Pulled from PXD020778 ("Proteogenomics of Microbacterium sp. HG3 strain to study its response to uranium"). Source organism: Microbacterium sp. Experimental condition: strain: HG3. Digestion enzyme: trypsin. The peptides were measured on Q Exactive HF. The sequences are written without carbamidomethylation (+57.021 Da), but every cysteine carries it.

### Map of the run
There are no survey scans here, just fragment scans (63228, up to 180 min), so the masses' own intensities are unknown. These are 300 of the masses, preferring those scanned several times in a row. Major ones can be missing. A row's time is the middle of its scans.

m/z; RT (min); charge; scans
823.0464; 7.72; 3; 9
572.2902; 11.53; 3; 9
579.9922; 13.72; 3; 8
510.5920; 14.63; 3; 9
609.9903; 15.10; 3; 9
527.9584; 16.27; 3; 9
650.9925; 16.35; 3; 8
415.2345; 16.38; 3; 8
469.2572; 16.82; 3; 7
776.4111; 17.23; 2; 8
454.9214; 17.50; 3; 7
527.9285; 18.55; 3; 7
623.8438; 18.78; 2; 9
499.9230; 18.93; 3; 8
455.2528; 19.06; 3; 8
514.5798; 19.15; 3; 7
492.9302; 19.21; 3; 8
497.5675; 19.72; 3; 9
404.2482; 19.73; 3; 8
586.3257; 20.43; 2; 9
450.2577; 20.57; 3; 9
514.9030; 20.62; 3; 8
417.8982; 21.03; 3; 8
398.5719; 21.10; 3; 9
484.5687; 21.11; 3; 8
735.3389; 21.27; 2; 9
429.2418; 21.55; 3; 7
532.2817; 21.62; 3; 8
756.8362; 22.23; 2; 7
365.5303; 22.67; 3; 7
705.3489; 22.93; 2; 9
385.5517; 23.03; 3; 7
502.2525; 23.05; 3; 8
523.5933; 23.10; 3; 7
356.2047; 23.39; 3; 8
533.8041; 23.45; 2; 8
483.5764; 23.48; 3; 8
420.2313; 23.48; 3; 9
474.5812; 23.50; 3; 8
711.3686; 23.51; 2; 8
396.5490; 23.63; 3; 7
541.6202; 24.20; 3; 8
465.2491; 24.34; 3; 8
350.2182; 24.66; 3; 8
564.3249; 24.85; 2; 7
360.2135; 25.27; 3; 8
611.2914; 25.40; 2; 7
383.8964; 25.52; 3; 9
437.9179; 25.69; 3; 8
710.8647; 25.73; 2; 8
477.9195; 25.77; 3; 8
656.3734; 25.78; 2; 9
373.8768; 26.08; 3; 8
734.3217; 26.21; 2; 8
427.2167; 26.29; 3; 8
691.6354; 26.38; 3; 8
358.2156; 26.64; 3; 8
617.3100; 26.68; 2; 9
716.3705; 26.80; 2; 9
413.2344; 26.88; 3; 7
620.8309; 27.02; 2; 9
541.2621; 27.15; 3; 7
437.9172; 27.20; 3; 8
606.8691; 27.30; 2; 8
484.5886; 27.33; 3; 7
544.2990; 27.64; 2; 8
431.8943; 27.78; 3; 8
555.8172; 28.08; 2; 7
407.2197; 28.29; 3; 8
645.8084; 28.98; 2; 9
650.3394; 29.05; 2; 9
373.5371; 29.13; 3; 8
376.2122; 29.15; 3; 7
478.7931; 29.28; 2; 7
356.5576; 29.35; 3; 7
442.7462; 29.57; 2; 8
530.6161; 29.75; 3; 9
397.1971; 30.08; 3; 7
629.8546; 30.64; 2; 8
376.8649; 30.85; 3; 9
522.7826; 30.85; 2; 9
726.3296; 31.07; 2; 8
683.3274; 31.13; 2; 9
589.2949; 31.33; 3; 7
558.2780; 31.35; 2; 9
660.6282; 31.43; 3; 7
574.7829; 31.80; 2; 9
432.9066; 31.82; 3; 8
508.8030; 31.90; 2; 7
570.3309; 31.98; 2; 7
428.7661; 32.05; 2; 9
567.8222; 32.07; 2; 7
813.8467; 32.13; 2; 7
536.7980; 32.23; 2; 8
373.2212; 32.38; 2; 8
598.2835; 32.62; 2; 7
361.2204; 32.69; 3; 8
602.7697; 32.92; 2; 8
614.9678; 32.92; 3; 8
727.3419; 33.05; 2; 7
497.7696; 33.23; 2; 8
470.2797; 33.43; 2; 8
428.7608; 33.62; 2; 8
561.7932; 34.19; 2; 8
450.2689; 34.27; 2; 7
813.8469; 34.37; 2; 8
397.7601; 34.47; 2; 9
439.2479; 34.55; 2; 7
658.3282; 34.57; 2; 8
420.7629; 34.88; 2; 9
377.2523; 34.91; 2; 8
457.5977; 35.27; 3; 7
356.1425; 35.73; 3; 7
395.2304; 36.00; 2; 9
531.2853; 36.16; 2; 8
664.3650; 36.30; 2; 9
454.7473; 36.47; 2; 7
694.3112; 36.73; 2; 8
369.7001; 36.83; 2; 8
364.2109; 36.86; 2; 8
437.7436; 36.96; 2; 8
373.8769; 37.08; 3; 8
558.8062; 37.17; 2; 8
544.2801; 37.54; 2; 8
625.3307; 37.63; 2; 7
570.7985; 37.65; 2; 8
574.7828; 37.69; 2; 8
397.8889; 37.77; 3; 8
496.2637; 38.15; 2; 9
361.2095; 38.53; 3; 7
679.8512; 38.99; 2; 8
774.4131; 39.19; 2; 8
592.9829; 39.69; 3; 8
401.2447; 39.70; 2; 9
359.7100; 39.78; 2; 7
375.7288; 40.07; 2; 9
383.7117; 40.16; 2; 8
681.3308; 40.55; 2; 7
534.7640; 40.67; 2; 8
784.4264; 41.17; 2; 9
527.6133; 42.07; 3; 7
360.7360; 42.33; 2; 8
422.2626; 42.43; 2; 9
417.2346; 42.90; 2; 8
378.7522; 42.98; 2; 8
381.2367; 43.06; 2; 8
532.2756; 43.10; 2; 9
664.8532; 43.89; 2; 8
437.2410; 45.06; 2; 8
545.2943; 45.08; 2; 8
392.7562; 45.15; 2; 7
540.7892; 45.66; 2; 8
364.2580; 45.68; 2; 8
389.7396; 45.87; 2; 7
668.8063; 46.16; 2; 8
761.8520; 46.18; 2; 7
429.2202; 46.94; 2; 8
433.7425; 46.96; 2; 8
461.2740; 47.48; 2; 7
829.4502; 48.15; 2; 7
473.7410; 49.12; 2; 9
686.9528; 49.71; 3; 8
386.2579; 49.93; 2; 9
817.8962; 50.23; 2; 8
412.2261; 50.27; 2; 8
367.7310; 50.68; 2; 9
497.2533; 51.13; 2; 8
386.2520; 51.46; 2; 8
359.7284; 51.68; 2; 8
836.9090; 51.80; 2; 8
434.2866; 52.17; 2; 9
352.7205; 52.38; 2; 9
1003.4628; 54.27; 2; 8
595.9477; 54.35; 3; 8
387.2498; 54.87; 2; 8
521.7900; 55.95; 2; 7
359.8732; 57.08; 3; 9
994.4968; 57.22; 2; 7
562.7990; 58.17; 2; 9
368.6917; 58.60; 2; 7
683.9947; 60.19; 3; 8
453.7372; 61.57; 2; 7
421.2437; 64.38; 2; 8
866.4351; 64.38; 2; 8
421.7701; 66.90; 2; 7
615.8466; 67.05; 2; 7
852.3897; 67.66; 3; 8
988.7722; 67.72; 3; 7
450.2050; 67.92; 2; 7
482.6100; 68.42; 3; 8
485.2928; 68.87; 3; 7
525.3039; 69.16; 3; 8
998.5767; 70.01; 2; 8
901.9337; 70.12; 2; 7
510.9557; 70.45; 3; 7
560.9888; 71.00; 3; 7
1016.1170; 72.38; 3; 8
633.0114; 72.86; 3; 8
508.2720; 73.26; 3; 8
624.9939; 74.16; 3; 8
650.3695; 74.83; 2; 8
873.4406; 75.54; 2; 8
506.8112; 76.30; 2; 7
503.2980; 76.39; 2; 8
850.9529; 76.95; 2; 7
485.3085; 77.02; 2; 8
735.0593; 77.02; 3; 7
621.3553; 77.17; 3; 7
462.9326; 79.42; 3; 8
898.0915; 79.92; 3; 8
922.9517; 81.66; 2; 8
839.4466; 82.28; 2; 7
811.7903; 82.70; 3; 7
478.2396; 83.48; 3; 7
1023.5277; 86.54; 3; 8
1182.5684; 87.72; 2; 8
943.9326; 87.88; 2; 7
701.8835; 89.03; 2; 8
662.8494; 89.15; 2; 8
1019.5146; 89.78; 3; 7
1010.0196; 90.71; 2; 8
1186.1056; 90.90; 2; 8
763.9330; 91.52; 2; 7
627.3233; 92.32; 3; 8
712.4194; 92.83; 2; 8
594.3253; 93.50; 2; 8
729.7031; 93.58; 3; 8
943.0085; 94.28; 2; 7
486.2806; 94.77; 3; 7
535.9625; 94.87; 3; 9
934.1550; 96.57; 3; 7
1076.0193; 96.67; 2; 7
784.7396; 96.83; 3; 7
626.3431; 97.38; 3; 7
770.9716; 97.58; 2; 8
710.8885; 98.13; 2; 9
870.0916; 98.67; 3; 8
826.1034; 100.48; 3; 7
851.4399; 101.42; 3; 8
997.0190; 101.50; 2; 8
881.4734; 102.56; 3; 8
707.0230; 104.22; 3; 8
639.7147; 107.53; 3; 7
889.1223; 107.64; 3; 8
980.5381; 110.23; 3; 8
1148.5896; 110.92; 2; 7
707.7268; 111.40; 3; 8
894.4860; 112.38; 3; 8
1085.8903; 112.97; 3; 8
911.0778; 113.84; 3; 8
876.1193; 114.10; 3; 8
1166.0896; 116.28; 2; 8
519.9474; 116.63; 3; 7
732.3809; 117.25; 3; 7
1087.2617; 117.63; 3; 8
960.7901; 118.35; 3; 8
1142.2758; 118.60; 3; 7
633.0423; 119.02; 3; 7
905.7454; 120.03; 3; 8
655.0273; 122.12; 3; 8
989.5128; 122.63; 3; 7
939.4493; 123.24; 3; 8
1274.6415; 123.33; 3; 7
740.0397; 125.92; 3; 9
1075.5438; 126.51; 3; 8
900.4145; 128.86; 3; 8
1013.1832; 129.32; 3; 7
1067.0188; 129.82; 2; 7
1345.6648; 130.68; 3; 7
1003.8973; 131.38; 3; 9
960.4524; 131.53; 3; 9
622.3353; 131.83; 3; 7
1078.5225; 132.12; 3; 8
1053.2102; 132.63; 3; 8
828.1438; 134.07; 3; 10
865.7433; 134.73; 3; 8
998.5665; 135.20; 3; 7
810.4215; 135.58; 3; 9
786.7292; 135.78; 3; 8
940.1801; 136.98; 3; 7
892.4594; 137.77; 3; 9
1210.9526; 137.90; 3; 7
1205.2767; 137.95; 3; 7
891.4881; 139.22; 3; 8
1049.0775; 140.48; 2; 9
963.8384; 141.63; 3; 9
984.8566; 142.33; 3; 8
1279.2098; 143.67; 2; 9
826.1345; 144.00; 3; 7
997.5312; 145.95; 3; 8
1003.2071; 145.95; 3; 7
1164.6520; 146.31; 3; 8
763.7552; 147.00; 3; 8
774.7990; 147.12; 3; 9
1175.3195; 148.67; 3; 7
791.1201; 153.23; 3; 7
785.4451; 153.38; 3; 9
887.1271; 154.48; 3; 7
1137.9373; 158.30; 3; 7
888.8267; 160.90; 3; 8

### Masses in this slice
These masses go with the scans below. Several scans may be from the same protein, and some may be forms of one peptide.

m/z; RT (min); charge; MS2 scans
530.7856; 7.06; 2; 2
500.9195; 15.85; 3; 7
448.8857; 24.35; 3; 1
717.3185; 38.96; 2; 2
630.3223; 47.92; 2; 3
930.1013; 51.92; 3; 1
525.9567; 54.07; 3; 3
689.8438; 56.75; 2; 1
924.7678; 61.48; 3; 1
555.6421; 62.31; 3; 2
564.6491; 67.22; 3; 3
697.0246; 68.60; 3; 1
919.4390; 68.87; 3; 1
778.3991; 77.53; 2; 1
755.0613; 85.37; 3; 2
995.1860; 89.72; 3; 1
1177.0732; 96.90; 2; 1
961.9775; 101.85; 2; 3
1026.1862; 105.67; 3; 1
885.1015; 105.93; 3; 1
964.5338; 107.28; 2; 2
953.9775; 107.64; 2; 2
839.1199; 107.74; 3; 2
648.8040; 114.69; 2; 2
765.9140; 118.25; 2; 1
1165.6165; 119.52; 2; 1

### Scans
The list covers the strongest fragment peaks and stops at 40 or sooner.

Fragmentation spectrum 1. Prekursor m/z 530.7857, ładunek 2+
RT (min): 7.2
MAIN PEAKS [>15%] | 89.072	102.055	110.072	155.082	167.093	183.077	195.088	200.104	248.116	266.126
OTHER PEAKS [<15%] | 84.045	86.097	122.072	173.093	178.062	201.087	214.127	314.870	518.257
Peptide: TVIAASVDER [0.55]
Source protein: Gamma-glutamyl phosphate reductase (proA, A0A2T7WPD1, Microbacterium testaceum), if the peptide is right
Peak identities: 102.055 is imm(E), 84.045 is imm(E-H2O), 86.097 is imm(L/I), 518.257 is y4

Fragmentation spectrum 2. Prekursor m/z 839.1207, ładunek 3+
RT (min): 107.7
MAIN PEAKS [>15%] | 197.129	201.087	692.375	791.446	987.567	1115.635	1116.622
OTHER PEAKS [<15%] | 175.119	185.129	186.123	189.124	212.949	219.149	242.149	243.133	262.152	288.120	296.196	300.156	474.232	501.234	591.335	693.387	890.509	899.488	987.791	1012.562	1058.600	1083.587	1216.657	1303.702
Peptide: GKASAELLELAESTGAPVVTTLMAR [0.99]
Source protein: Acetolactate synthase (PWF71_09400, A0AAJ5SGX7, Microbacterium maritypicum)
Peak identities: 987.567 is y9, 197.129 is int PV, 692.375 is y6, 1115.635 is y11, 791.446 is y7, 201.087 is int AE, 175.119 is y1, 243.133 is int EL, 185.129 is int LA, 1012.562 is b10, 899.488 is b9, 1303.702 is y13, 1058.600 is y10, 296.196 is int PVV, 890.509 is y8, 288.120 is int SAE, 1216.657 is y12, 1083.587 is b11, 591.335 is y5, 186.123 is b2

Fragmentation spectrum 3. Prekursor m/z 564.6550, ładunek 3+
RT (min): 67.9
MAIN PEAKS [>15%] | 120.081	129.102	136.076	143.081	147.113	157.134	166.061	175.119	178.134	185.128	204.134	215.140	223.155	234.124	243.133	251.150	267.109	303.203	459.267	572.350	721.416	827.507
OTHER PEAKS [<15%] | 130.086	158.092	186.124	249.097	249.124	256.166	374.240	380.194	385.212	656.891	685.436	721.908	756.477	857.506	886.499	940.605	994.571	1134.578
Peptide: LHETDRIAALIGNLR [0.75]; LHETDRIAALIGNIR [0.25]
Peak identities for the leading candidate: 251.150 is b2, 175.119 is y1, 459.267 is y4, 223.155 is a2, 721.416 is y13++, 572.350 is y5, 827.507 is y8, 756.477 is y7, 685.436 is y6, 380.194 is b3, 656.891 is y12++, 940.605 is y9, 256.166 is int IAA, 158.092 is y1-NH3

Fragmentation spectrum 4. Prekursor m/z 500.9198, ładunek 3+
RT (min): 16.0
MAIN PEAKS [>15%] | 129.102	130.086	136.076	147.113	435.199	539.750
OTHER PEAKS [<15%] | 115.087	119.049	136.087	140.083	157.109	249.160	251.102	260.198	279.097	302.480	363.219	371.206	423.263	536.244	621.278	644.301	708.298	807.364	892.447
Peptide: RYDTGDRVDYIK [0.99]
Source protein: UTP--glucose-1-phosphate uridylyltransferase (galU, A0AAD3X3Z9, Microbacterium maritypicum)
Peak identities: 130.086 is y1-NH3, 147.113 is y1, 129.102 is y1-H2O, 136.076 is imm(Y), 435.199 is b3, 539.750 is b9++, 621.278 is b10++, 260.198 is y2, 423.263 is y3, 708.298 is b6, 371.206 is int DRV, 251.102 is int YD-CO, 279.097 is int YD, 536.244 is b4

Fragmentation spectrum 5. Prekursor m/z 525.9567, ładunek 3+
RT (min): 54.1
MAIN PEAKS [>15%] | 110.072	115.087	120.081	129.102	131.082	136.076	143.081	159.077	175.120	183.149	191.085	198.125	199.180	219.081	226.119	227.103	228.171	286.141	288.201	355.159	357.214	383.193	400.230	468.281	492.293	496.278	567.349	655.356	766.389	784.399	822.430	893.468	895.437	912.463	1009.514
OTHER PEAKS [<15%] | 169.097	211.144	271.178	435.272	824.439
Peptide: VKEPIPQEYGFLR [0.99]
Peak identities: 655.356 is y5, 784.399 is y6, 492.293 is y4, 226.119 is int PQ, 136.076 is imm(Y), 175.120 is y1, 1009.514 is y8, 120.081 is imm(F), 912.463 is y7, 567.349 is b5, 355.159 is int PQE, 895.437 is y7-NH3, 228.171 is b2, 357.214 is b3, 198.125 is int PQ-CO, 227.103 is int EP, 288.201 is y2, 468.281 is int KEPI, 766.389 is y6-H2O, 211.144 is b2-NH3, 435.272 is y3, 271.178 is y2-NH3

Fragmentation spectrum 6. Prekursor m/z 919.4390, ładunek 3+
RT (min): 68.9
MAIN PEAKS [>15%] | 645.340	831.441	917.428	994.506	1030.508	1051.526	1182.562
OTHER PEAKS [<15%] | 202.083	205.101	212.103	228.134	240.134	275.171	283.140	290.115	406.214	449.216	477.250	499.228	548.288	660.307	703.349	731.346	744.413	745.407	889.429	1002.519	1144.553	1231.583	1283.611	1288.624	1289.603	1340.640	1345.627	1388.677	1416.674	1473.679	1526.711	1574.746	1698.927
Peptide: YERPNAWLNSGGAGTMGYSVPAAMGAK [0.99]
Source protein: Acetolactate synthase (PWF71_09400, A0AAJ5SGX7, Microbacterium maritypicum)
Peak identities: 645.340 is y7, 1051.526 is y11, 831.441 is y9, 917.428 is b7, 1030.508 is b8, 1182.562 is y12, 994.506 is y10, 744.413 is y8, 1144.553 is b9, 275.171 is y3, 406.214 is y4, 477.250 is y5, 449.216 is b3, 731.346 is b6, 240.134 is int PAA, 1288.624 is b11, 1002.519 is a8, 1345.627 is b12, 202.083 is int NS, 1340.640 is y14, 1416.674 is b13, 1231.583 is b10, 1283.611 is y13, 283.140 is int PNA, 1388.677 is a13, 660.307 is b5, 889.429 is a7, 212.103 is int PN, 228.134 is int LN, 1473.679 is b14, 548.288 is y6, 1574.746 is b15, 290.115 is int GTM, 703.349 is a6

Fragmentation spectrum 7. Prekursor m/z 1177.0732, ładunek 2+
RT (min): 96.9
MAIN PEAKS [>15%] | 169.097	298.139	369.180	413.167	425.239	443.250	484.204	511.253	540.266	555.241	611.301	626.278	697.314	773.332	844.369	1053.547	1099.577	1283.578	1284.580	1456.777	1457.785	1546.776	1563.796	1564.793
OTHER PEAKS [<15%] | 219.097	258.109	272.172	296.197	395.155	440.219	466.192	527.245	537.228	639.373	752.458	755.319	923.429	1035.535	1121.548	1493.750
Peptide: unidentified

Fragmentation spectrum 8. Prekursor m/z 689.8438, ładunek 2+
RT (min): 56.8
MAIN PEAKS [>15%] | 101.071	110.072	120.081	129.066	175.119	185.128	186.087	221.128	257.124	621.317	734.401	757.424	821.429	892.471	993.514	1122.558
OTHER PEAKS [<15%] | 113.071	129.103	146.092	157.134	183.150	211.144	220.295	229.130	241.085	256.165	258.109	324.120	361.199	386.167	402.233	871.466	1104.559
Peptide: AGQETASLPYWR [0.99]
Peak identities: 621.317 is y4, 101.071 is a2, 993.514 is y8, 892.471 is y7, 821.429 is y6, 175.119 is y1, 129.066 is b2, 1122.558 is y9, 257.124 is b3, 186.087 is int GQ, 734.401 is y5, 183.150 is int LP-CO, 211.144 is int LP, 258.109 is int QE, 361.199 is y2, 386.167 is b4, 229.130 is a3

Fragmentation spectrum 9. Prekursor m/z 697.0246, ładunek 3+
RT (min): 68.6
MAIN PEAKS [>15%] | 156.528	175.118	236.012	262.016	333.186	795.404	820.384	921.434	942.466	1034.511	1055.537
Peptide: [Acetyl]-TISHTVGGFILTDEKDASR [0.90]
Peak identities: 921.434 is y8, 1034.511 is y9, 942.466 is b9, 820.384 is y7, 795.404 is b8, 175.118 is y1, 1055.537 is b10, 333.186 is y3

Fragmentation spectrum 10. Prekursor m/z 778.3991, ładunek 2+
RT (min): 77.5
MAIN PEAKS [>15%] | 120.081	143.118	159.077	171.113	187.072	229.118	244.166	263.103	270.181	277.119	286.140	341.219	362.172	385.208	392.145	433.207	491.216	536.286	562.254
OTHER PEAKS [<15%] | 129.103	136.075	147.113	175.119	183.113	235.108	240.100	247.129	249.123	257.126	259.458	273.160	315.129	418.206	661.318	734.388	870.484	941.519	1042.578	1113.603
Peptide: DAQQATAPFVWPPK [0.99]
Source protein: Acetolactate synthase (PWF71_09400, A0AAJ5SGX7, Microbacterium maritypicum)
Peak identities: 341.219 is y3, 120.081 is imm(F), 244.166 is y2, 187.072 is b2, 159.077 is a2, 870.484 is y7, 129.103 is y1-H2O, 941.519 is y8, 1042.578 is y9, 1113.603 is y10, 147.113 is y1, 315.129 is b3

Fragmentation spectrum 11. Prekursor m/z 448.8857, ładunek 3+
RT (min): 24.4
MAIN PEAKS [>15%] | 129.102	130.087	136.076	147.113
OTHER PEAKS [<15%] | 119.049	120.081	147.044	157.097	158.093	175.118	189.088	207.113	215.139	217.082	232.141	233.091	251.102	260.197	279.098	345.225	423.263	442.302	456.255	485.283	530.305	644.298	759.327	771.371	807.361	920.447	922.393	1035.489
Against scan 4, this peptide measures about 156.10 Da lighter. Recurring here: that scan's y1, y2 and y3. Moved by the same mass: scan 4's b3 to 279.098 (b2 here).
Peptide: YDTGDRVDYIK [0.99]
Source protein: UTP--glucose-1-phosphate uridylyltransferase (galU, A0AAD3X3Z9, Microbacterium maritypicum)
Peak identities: 136.076 is imm(Y), 129.102 is y1-H2O, 147.113 is y1, 130.087 is y1-NH3, 251.102 is a2, 922.393 is b8, 807.361 is b7, 279.098 is b2, 260.197 is y2, 189.088 is int DT-CO, 217.082 is int DT, 423.263 is y3

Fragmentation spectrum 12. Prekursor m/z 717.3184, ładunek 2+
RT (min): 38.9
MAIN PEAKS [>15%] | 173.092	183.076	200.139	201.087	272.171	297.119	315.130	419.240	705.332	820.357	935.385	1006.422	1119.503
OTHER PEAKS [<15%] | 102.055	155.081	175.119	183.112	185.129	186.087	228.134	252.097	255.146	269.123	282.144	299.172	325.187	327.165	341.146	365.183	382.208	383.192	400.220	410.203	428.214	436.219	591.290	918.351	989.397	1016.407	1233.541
Peptide: EANLADDNGDFPR [0.99]
Source protein: NCS2 family permease (NMQ05_05490, A0ACD4B9J7, Microbacterium maritypicum)
Peak identities: 1006.422 is y9, 297.119 is b3-H2O, 935.385 is y8, 315.130 is b3, 419.240 is y3, 705.332 is y6, 820.357 is y7, 183.076 is b2-H2O, 200.139 is int NL-CO, 272.171 is y2, 1119.503 is y10, 201.087 is b2, 173.092 is a2, 410.203 is b4-H2O, 228.134 is int NL, 175.119 is y1, 186.087 is int AN, 591.290 is y5, 102.055 is a1, 255.146 is y2-NH3, 428.214 is b4, 400.220 is a4, 1233.541 is y11, 299.172 is int ANL, 989.397 is y9-NH3, 918.351 is y8-NH3, 185.129 is int LA

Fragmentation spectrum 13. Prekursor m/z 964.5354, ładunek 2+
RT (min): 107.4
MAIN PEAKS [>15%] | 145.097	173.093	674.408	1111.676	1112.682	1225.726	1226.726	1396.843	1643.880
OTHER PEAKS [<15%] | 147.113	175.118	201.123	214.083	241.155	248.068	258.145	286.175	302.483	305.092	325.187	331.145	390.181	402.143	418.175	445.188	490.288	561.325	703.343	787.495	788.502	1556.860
Peptide: TAISCGINPQVILATLEK [0.90]
Peak identities: 1112.682 is y10 13C, 1111.676 is y10, 173.093 is b2, 674.408 is y6, 145.097 is a2, 1225.726 is y11, 490.288 is y4, 286.175 is b3, 305.092 is int SCG, 418.175 is int ISCG, 258.145 is y2-H2O, 325.187 is int INP, 331.145 is int CGI, 147.113 is y1, 561.325 is y5, 788.502 is y7 13C, 787.495 is y7, 703.343 is b7, 201.123 is int IS, 445.188 is int CGIN

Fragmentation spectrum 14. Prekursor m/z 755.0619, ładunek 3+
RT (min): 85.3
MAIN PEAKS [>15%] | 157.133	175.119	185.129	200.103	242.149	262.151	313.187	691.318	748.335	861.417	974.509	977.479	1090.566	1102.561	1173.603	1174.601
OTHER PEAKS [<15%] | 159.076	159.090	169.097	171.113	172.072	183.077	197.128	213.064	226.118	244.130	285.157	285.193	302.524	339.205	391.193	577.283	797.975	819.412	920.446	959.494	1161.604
Peptide: SAPAHLTQNGIAQLLGNWESR [0.90]
Peak identities: 748.335 is y6, 861.417 is y7, 200.103 is int AQ, 977.479 is b10, 242.149 is int QL, 974.509 is y8, 313.187 is int IAQ, 1174.601 is y10 13C, 1173.603 is y10, 262.151 is y2, 175.119 is y1, 1102.561 is y9, 691.318 is y5, 185.129 is int IA, 1090.566 is b11, 157.133 is int IA-CO, 159.076 is b2, 159.090 is imm(W), 1161.604 is b12, 285.157 is int NGI, 391.193 is y3, 171.113 is int GI, 577.283 is y4, 172.072 is int NG, 169.097 is int AP, 920.446 is b9

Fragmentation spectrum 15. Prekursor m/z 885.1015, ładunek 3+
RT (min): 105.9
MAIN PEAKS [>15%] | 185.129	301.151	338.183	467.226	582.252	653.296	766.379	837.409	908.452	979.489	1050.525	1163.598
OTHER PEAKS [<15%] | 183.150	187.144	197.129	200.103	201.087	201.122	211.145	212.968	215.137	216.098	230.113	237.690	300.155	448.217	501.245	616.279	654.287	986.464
Peptide: TAGAFANAQTAESAGAAIAAAALADEYR [0.90]
Peak identities: 1050.525 is y10, 979.489 is y9, 837.409 is y7, 908.452 is y8, 653.296 is y5, 766.379 is y6, 338.183 is y2, 582.252 is y4, 467.226 is y3, 1163.598 is y11, 301.151 is b4, 185.129 is int AI, 501.245 is b6-H2O, 230.113 is b3, 216.098 is int SAG, 448.217 is b5, 986.464 is b11-H2O, 300.155 is int LAD, 200.103 is int AQ, 616.279 is b7-NH3, 201.087 is int AE

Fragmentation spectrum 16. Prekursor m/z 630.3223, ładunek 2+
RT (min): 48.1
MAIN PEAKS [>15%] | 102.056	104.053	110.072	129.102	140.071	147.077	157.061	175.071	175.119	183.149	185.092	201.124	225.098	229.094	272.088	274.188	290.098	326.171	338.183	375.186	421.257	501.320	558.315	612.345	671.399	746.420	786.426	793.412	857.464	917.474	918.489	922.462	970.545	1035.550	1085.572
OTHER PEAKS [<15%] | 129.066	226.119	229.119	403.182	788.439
Peptide: SSDLADIHFVR [0.99]
Source protein: UTP--glucose-1-phosphate uridylyltransferase (galU, A0AAD3X3Z9, Microbacterium maritypicum)
Peak identities: 290.098 is b3, 857.464 is y7, 175.119 is y1, 786.426 is y6, 272.088 is b3-H2O, 558.315 is y4, 671.399 is y5, 110.072 is imm(H), 147.077 is a2, 157.061 is b2-H2O, 421.257 is y3, 201.124 is int DL-CO, 175.071 is b2, 970.545 is y8, 1085.572 is y9, 375.186 is a4, 274.188 is y2, 229.119 is int DL, 403.182 is b4

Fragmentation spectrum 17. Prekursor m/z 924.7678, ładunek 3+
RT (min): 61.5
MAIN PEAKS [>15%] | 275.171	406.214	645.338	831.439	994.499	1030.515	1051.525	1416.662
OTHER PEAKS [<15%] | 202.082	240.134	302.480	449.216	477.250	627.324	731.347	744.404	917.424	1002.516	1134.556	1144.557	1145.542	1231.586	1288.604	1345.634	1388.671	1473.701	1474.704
Relative to scan 6, the neutral mass is about 15.99 Da heavier. Shared peaks include scan 6's y3, y4, y5, y7, y8, y9, y10 and y11.
Peptide: YERPNAWLNSGGAGTM[Oxidation]GYSVPAAMGAK [0.99]
Source protein: Acetolactate synthase (PWF71_09400, A0AAJ5SGX7, Microbacterium maritypicum)
Peak identities: 645.338 is y7, 1051.525 is y11, 831.439 is y9, 1030.515 is b8, 275.171 is y3, 994.499 is y10, 406.214 is y4, 1416.662 is b13, 731.347 is b6, 449.216 is b3, 917.424 is b7, 1345.634 is b12, 477.250 is y5, 1144.557 is b9, 744.404 is y8, 1002.516 is a8, 240.134 is int PAA, 1134.556 is y12-CH4SO, 202.082 is int NS, 1474.704 is b14 13C, 1388.671 is a13, 1231.586 is b10, 1473.701 is b14, 1288.604 is b11

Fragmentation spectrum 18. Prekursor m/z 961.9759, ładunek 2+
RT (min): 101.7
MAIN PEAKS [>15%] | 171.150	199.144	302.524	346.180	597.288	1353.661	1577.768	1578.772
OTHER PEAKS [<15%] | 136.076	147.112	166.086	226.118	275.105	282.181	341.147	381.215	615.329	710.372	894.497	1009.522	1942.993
Peptide: VVM[Oxidation]PQDDLDAIISEYAK [0.99]
Peak identities: 199.144 is b2, 346.180 is b3, 171.150 is a2, 597.288 is y5, 1577.768 is y14, 136.076 is imm(Y), 894.497 is y8, 710.372 is y6, 381.215 is y3, 282.181 is b3-CH4SO, 226.118 is int PQ, 1009.522 is y9, 341.147 is int PQD, 147.112 is y1

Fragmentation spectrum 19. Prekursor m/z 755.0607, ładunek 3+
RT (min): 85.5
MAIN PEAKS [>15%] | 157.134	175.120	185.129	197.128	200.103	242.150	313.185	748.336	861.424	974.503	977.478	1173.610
Same precursor as scan 14 and at about the same time. Recurring here: that scan's b10, y1, y6, y7, y8 and y10.
Peptide: SAPAHLTQNGIAQLLGNWESR [0.90]
Peak identities: 861.424 is y7, 748.336 is y6, 242.150 is int QL, 977.478 is b10, 185.129 is int IA, 200.103 is int AQ, 974.503 is y8, 1173.610 is y10, 175.120 is y1, 313.185 is int IAQ, 157.134 is int IA-CO

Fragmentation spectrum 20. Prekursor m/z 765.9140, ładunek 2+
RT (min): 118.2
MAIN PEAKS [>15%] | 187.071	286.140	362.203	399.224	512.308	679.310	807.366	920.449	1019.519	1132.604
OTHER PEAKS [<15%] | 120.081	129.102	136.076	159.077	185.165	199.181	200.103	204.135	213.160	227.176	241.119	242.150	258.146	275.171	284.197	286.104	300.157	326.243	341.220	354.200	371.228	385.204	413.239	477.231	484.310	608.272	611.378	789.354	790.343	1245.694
Peptide: DAVLLVLQAMDSAGK [0.99]
Source protein: Polyphosphate kinase 2 family protein (NMQ05_14785, A0ACD4B4C7, Microbacterium maritypicum)
Peak identities: 286.140 is b3, 1019.519 is y10, 399.224 is b4, 187.071 is b2, 920.449 is y9, 512.308 is b5, 1132.604 is y11, 679.310 is y7, 362.203 is y4, 807.366 is y8, 204.135 is y2, 477.231 is y5, 326.243 is int VLL, 1245.694 is y12, 227.176 is int LL, 608.272 is y6, 159.077 is a2, 611.378 is b6, 275.171 is y3, 213.160 is int VL, 258.146 is a3, 790.343 is y8-NH3, 185.165 is int VL-CO, 199.181 is int LL-CO, 484.310 is a5, 129.102 is y1-H2O, 242.150 is int LQ, 789.354 is y8-H2O, 284.197 is int AVL, 341.220 is int VLQ, 371.228 is a4, 200.103 is int QA

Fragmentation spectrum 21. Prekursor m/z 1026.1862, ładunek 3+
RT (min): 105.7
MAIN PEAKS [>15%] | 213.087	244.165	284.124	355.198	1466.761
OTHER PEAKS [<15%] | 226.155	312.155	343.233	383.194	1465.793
Peptide: APDVYTSSANLYDLVNAGSVHELDSIVPK at M+2 [0.45]; APDVYTSSANLYDLVN[Deamidated]AGSVHELDSIVPK at M+1 [0.15]
Peak identities for the leading candidate: 244.165 is y2, 355.198 is a4, 213.087 is int PD, 284.124 is b3, 383.194 is b4, 226.155 is y2-H2O, 312.155 is int PDV, 343.233 is y3

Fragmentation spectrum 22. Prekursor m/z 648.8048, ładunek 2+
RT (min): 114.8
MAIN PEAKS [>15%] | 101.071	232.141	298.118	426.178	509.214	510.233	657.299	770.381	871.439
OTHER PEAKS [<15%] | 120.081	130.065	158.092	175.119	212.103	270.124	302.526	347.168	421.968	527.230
Peptide: [Gln->pyro-Glu]-QWQTLFYDGR [0.99]
Source protein: Acetolactate synthase (PWF71_09400, A0AAJ5SGX7, Microbacterium maritypicum)
Peak identities: 657.299 is y5, 232.141 is y2, 509.214 is b4-H2O, 101.071 is imm(Q), 510.233 is y4, 298.118 is b2, 871.439 is y7, 426.178 is b3, 770.381 is y6, 270.124 is a2, 527.230 is b4, 120.081 is imm(F), 175.119 is y1, 347.168 is y3, 158.092 is y1-NH3

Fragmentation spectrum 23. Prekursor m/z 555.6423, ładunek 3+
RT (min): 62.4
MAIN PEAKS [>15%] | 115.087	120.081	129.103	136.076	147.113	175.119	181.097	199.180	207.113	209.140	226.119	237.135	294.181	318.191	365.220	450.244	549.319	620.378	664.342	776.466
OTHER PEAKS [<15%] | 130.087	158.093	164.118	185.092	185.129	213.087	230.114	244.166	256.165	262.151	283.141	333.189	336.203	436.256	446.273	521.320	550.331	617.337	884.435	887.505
Peptide: HVVGGVDPQGVALAAFK [0.99]
Source protein: Polyphosphate kinase 2 family protein (NMQ05_14785, A0ACD4B4C7, Microbacterium maritypicum)
Peak identities: 237.135 is b2, 664.342 is b7, 209.140 is a2, 120.081 is imm(F), 226.119 is int PQ, 776.466 is y8, 129.103 is y1-H2O, 549.319 is b6, 620.378 is y6, 450.244 is b5, 294.181 is y2, 318.191 is b3-H2O, 147.113 is y1, 365.220 is y3, 436.256 is y4, 130.087 is y1-NH3, 336.203 is b3, 887.505 is y9-NH3, 521.320 is a6, 185.129 is int AL, 283.141 is int PQG, 213.087 is int DP, 256.165 is int VVG, 185.092 is int DP-CO

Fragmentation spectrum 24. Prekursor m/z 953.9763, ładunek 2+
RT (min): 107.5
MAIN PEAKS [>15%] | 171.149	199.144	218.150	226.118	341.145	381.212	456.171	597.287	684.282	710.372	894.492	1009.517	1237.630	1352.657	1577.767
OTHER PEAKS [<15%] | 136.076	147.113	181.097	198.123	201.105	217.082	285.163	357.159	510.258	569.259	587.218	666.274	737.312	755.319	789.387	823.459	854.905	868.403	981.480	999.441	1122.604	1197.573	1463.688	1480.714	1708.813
Relative to scan 18, this peptide measures about 16.00 Da lighter. Recurring here: that scan's b2, y1, y3, y5, y6, y8, y9 and y14.
Peptide: VVMPQDDLDAIISEYAK [0.99]
Peak identities: 199.144 is b2, 171.149 is a2, 1577.767 is y14, 1352.657 is y12, 226.118 is int PQ, 597.287 is y5, 710.372 is y6, 1009.517 is y9, 894.492 is y8, 341.145 is int PQD, 456.171 is int PQDD, 381.212 is y3, 1237.630 is y11, 218.150 is y2, 684.282 is int PQDDLD, 823.459 is y7, 1122.604 is y10, 1480.714 is y13, 147.113 is y1, 136.076 is imm(Y), 198.123 is int PQ-CO, 789.387 is y14++, 1463.688 is y13-NH3, 569.259 is int PQDDL, 510.258 is y4, 1708.813 is y15, 357.159 is int MPQ, 1197.573 is b11, 217.082 is int SE, 854.905 is y15++

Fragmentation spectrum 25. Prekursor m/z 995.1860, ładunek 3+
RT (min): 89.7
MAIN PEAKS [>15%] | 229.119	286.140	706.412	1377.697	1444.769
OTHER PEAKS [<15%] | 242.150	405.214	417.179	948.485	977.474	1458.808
Peptide: DLGFPGFPEPTHSAAPEIDGLKPYVTVK at M+1 [0.60]
Peak identities: 286.140 is b3, 229.119 is b2, 706.412 is y6, 1377.697 is y26++, 1458.808 is y13

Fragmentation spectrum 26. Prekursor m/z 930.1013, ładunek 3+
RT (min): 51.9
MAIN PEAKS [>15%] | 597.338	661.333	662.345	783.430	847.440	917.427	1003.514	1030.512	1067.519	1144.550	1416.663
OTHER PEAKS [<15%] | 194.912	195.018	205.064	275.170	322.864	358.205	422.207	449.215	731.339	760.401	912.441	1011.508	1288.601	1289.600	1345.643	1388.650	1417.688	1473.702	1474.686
Compared with scan 17, this peptide measures about 16.00 Da heavier. Recurring here: scan 17's b7, b8, b9, b11, b12, b13, b14 and y3. Shifted by that mass: that scan's y4 to 422.207, y7 to 661.333, y8 to 760.401, y9 to 847.440, y11 to 1067.519.
Peptide: YERPNAWLNSGGAGTM[Oxidation]GYSVPAAM[Oxidation]GAK [0.99]
Source protein: Acetolactate synthase (PWF71_09400, A0AAJ5SGX7, Microbacterium maritypicum)
Peak identities: 661.333 is y7, 597.338 is y7-CH4SO, 847.440 is y9, 1067.519 is y11, 1416.663 is b13, 1030.512 is b8, 917.427 is b7, 1144.550 is b9, 731.339 is b6, 449.215 is b3, 760.401 is y8, 422.207 is y4, 205.064 is int M[Oxidation]G, 1289.600 is b11 13C, 1473.702 is b14, 1345.643 is b12, 1288.601 is b11, 275.170 is y3

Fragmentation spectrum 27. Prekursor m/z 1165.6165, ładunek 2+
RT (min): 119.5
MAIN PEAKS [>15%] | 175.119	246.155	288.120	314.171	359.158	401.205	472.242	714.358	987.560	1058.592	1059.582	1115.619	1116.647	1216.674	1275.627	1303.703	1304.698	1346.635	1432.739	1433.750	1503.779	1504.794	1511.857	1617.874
Against scan 2, this peptide measures about 185.12 Da lighter. Shared peaks include that scan's y1, y9, y10, y11, y12 and y13. Moved by the same mass: scan 2's b9 to 714.358 (b7 here).
Peptide: ASAELLELAESTGAPVVTTLMAR [0.99]
Source protein: Acetolactate synthase (PWF71_09400, A0AAJ5SGX7, Microbacterium maritypicum)
Peak identities: 987.560 is y9, 1433.750 is y14 13C, 1115.619 is y11, 1432.739 is y14, 1216.674 is y12, 246.155 is y2, 1503.779 is y15, 1303.703 is y13, 314.171 is int AEL, 1058.592 is y10, 472.242 is b5, 359.158 is b4, 175.119 is y1, 288.120 is int SAE, 714.358 is b7

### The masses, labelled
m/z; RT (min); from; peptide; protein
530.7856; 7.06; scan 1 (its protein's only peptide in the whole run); TVIAASVDER (uncertain); proA, if the peptide is right (rests on one peptide)
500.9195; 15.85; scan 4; RYDTGDRVDYIK; galU
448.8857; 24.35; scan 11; YDTGDRVDYIK; galU
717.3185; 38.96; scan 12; EANLADDNGDFPR; NCS2 family permease (A0ACD4B9J7)
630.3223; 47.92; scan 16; SSDLADIHFVR; galU
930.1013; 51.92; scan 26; YERPNAWLNSGGAGTM[Oxidation]GYSVPAAM[Oxidation]GAK; Acetolactate synthase (A0AAJ5SGX7)
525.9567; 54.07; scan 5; VKEPIPQEYGFLR; -
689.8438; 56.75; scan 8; AGQETASLPYWR; -
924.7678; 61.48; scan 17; YERPNAWLNSGGAGTM[Oxidation]GYSVPAAMGAK; Acetolactate synthase (A0AAJ5SGX7)
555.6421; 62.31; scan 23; HVVGGVDPQGVALAAFK; Polyphosphate kinase 2 family protein (A0ACD4B4C7)
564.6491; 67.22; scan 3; LHETDRIAALIGNLR (I or L uncertain); -
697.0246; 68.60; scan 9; [Acetyl]-TISHTVGGFILTDEKDASR; -
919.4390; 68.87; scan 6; YERPNAWLNSGGAGTMGYSVPAAMGAK; Acetolactate synthase (A0AAJ5SGX7)
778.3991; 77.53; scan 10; DAQQATAPFVWPPK; Acetolactate synthase (A0AAJ5SGX7)
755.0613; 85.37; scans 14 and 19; SAPAHLTQNGIAQLLGNWESR; -
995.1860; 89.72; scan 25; DLGFPGFPEPTHSAAPEIDGLKPYVTVK at M+1 (uncertain); -
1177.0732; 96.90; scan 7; unknown; -
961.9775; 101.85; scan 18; VVM[Oxidation]PQDDLDAIISEYAK; -
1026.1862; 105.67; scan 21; APDVYTSSANLYDLVNAGSVHELDSIVPK at M+2 (only a guess); -
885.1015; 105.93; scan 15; TAGAFANAQTAESAGAAIAAAALADEYR; -
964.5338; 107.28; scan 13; TAISCGINPQVILATLEK; -
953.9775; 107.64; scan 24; VVMPQDDLDAIISEYAK; -
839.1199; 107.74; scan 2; GKASAELLELAESTGAPVVTTLMAR; Acetolactate synthase (A0AAJ5SGX7)
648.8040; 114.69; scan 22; [Gln->pyro-Glu]-QWQTLFYDGR; Acetolactate synthase (A0AAJ5SGX7)
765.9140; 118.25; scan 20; DAVLLVLQAMDSAGK; Polyphosphate kinase 2 family protein (A0ACD4B4C7)
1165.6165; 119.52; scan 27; ASAELLELAESTGAPVVTTLMAR; Acetolactate synthase (A0AAJ5SGX7)

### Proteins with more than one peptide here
- Scans 2, 6, 10, 17, 22, 26 and 27: 5 peptides of Acetolactate synthase (PWF71_09400, A0AAJ5SGX7, Microbacterium maritypicum). These scans cover residues 182-195, 236-260, 424-450 and 499-508 of its 600 residues.
- Scans 4, 11 and 16: 3 peptides of UTP--glucose-1-phosphate uridylyltransferase (galU, A0AAD3X3Z9, Microbacterium maritypicum). These scans cover residues 94-104 and 257-268 of its 295 residues.
- Scans 20 and 23: 2 peptides of Polyphosphate kinase 2 family protein (NMQ05_14785, A0ACD4B4C7, Microbacterium maritypicum). These scans cover residues 65-79 and 85-101 of its 280 residues.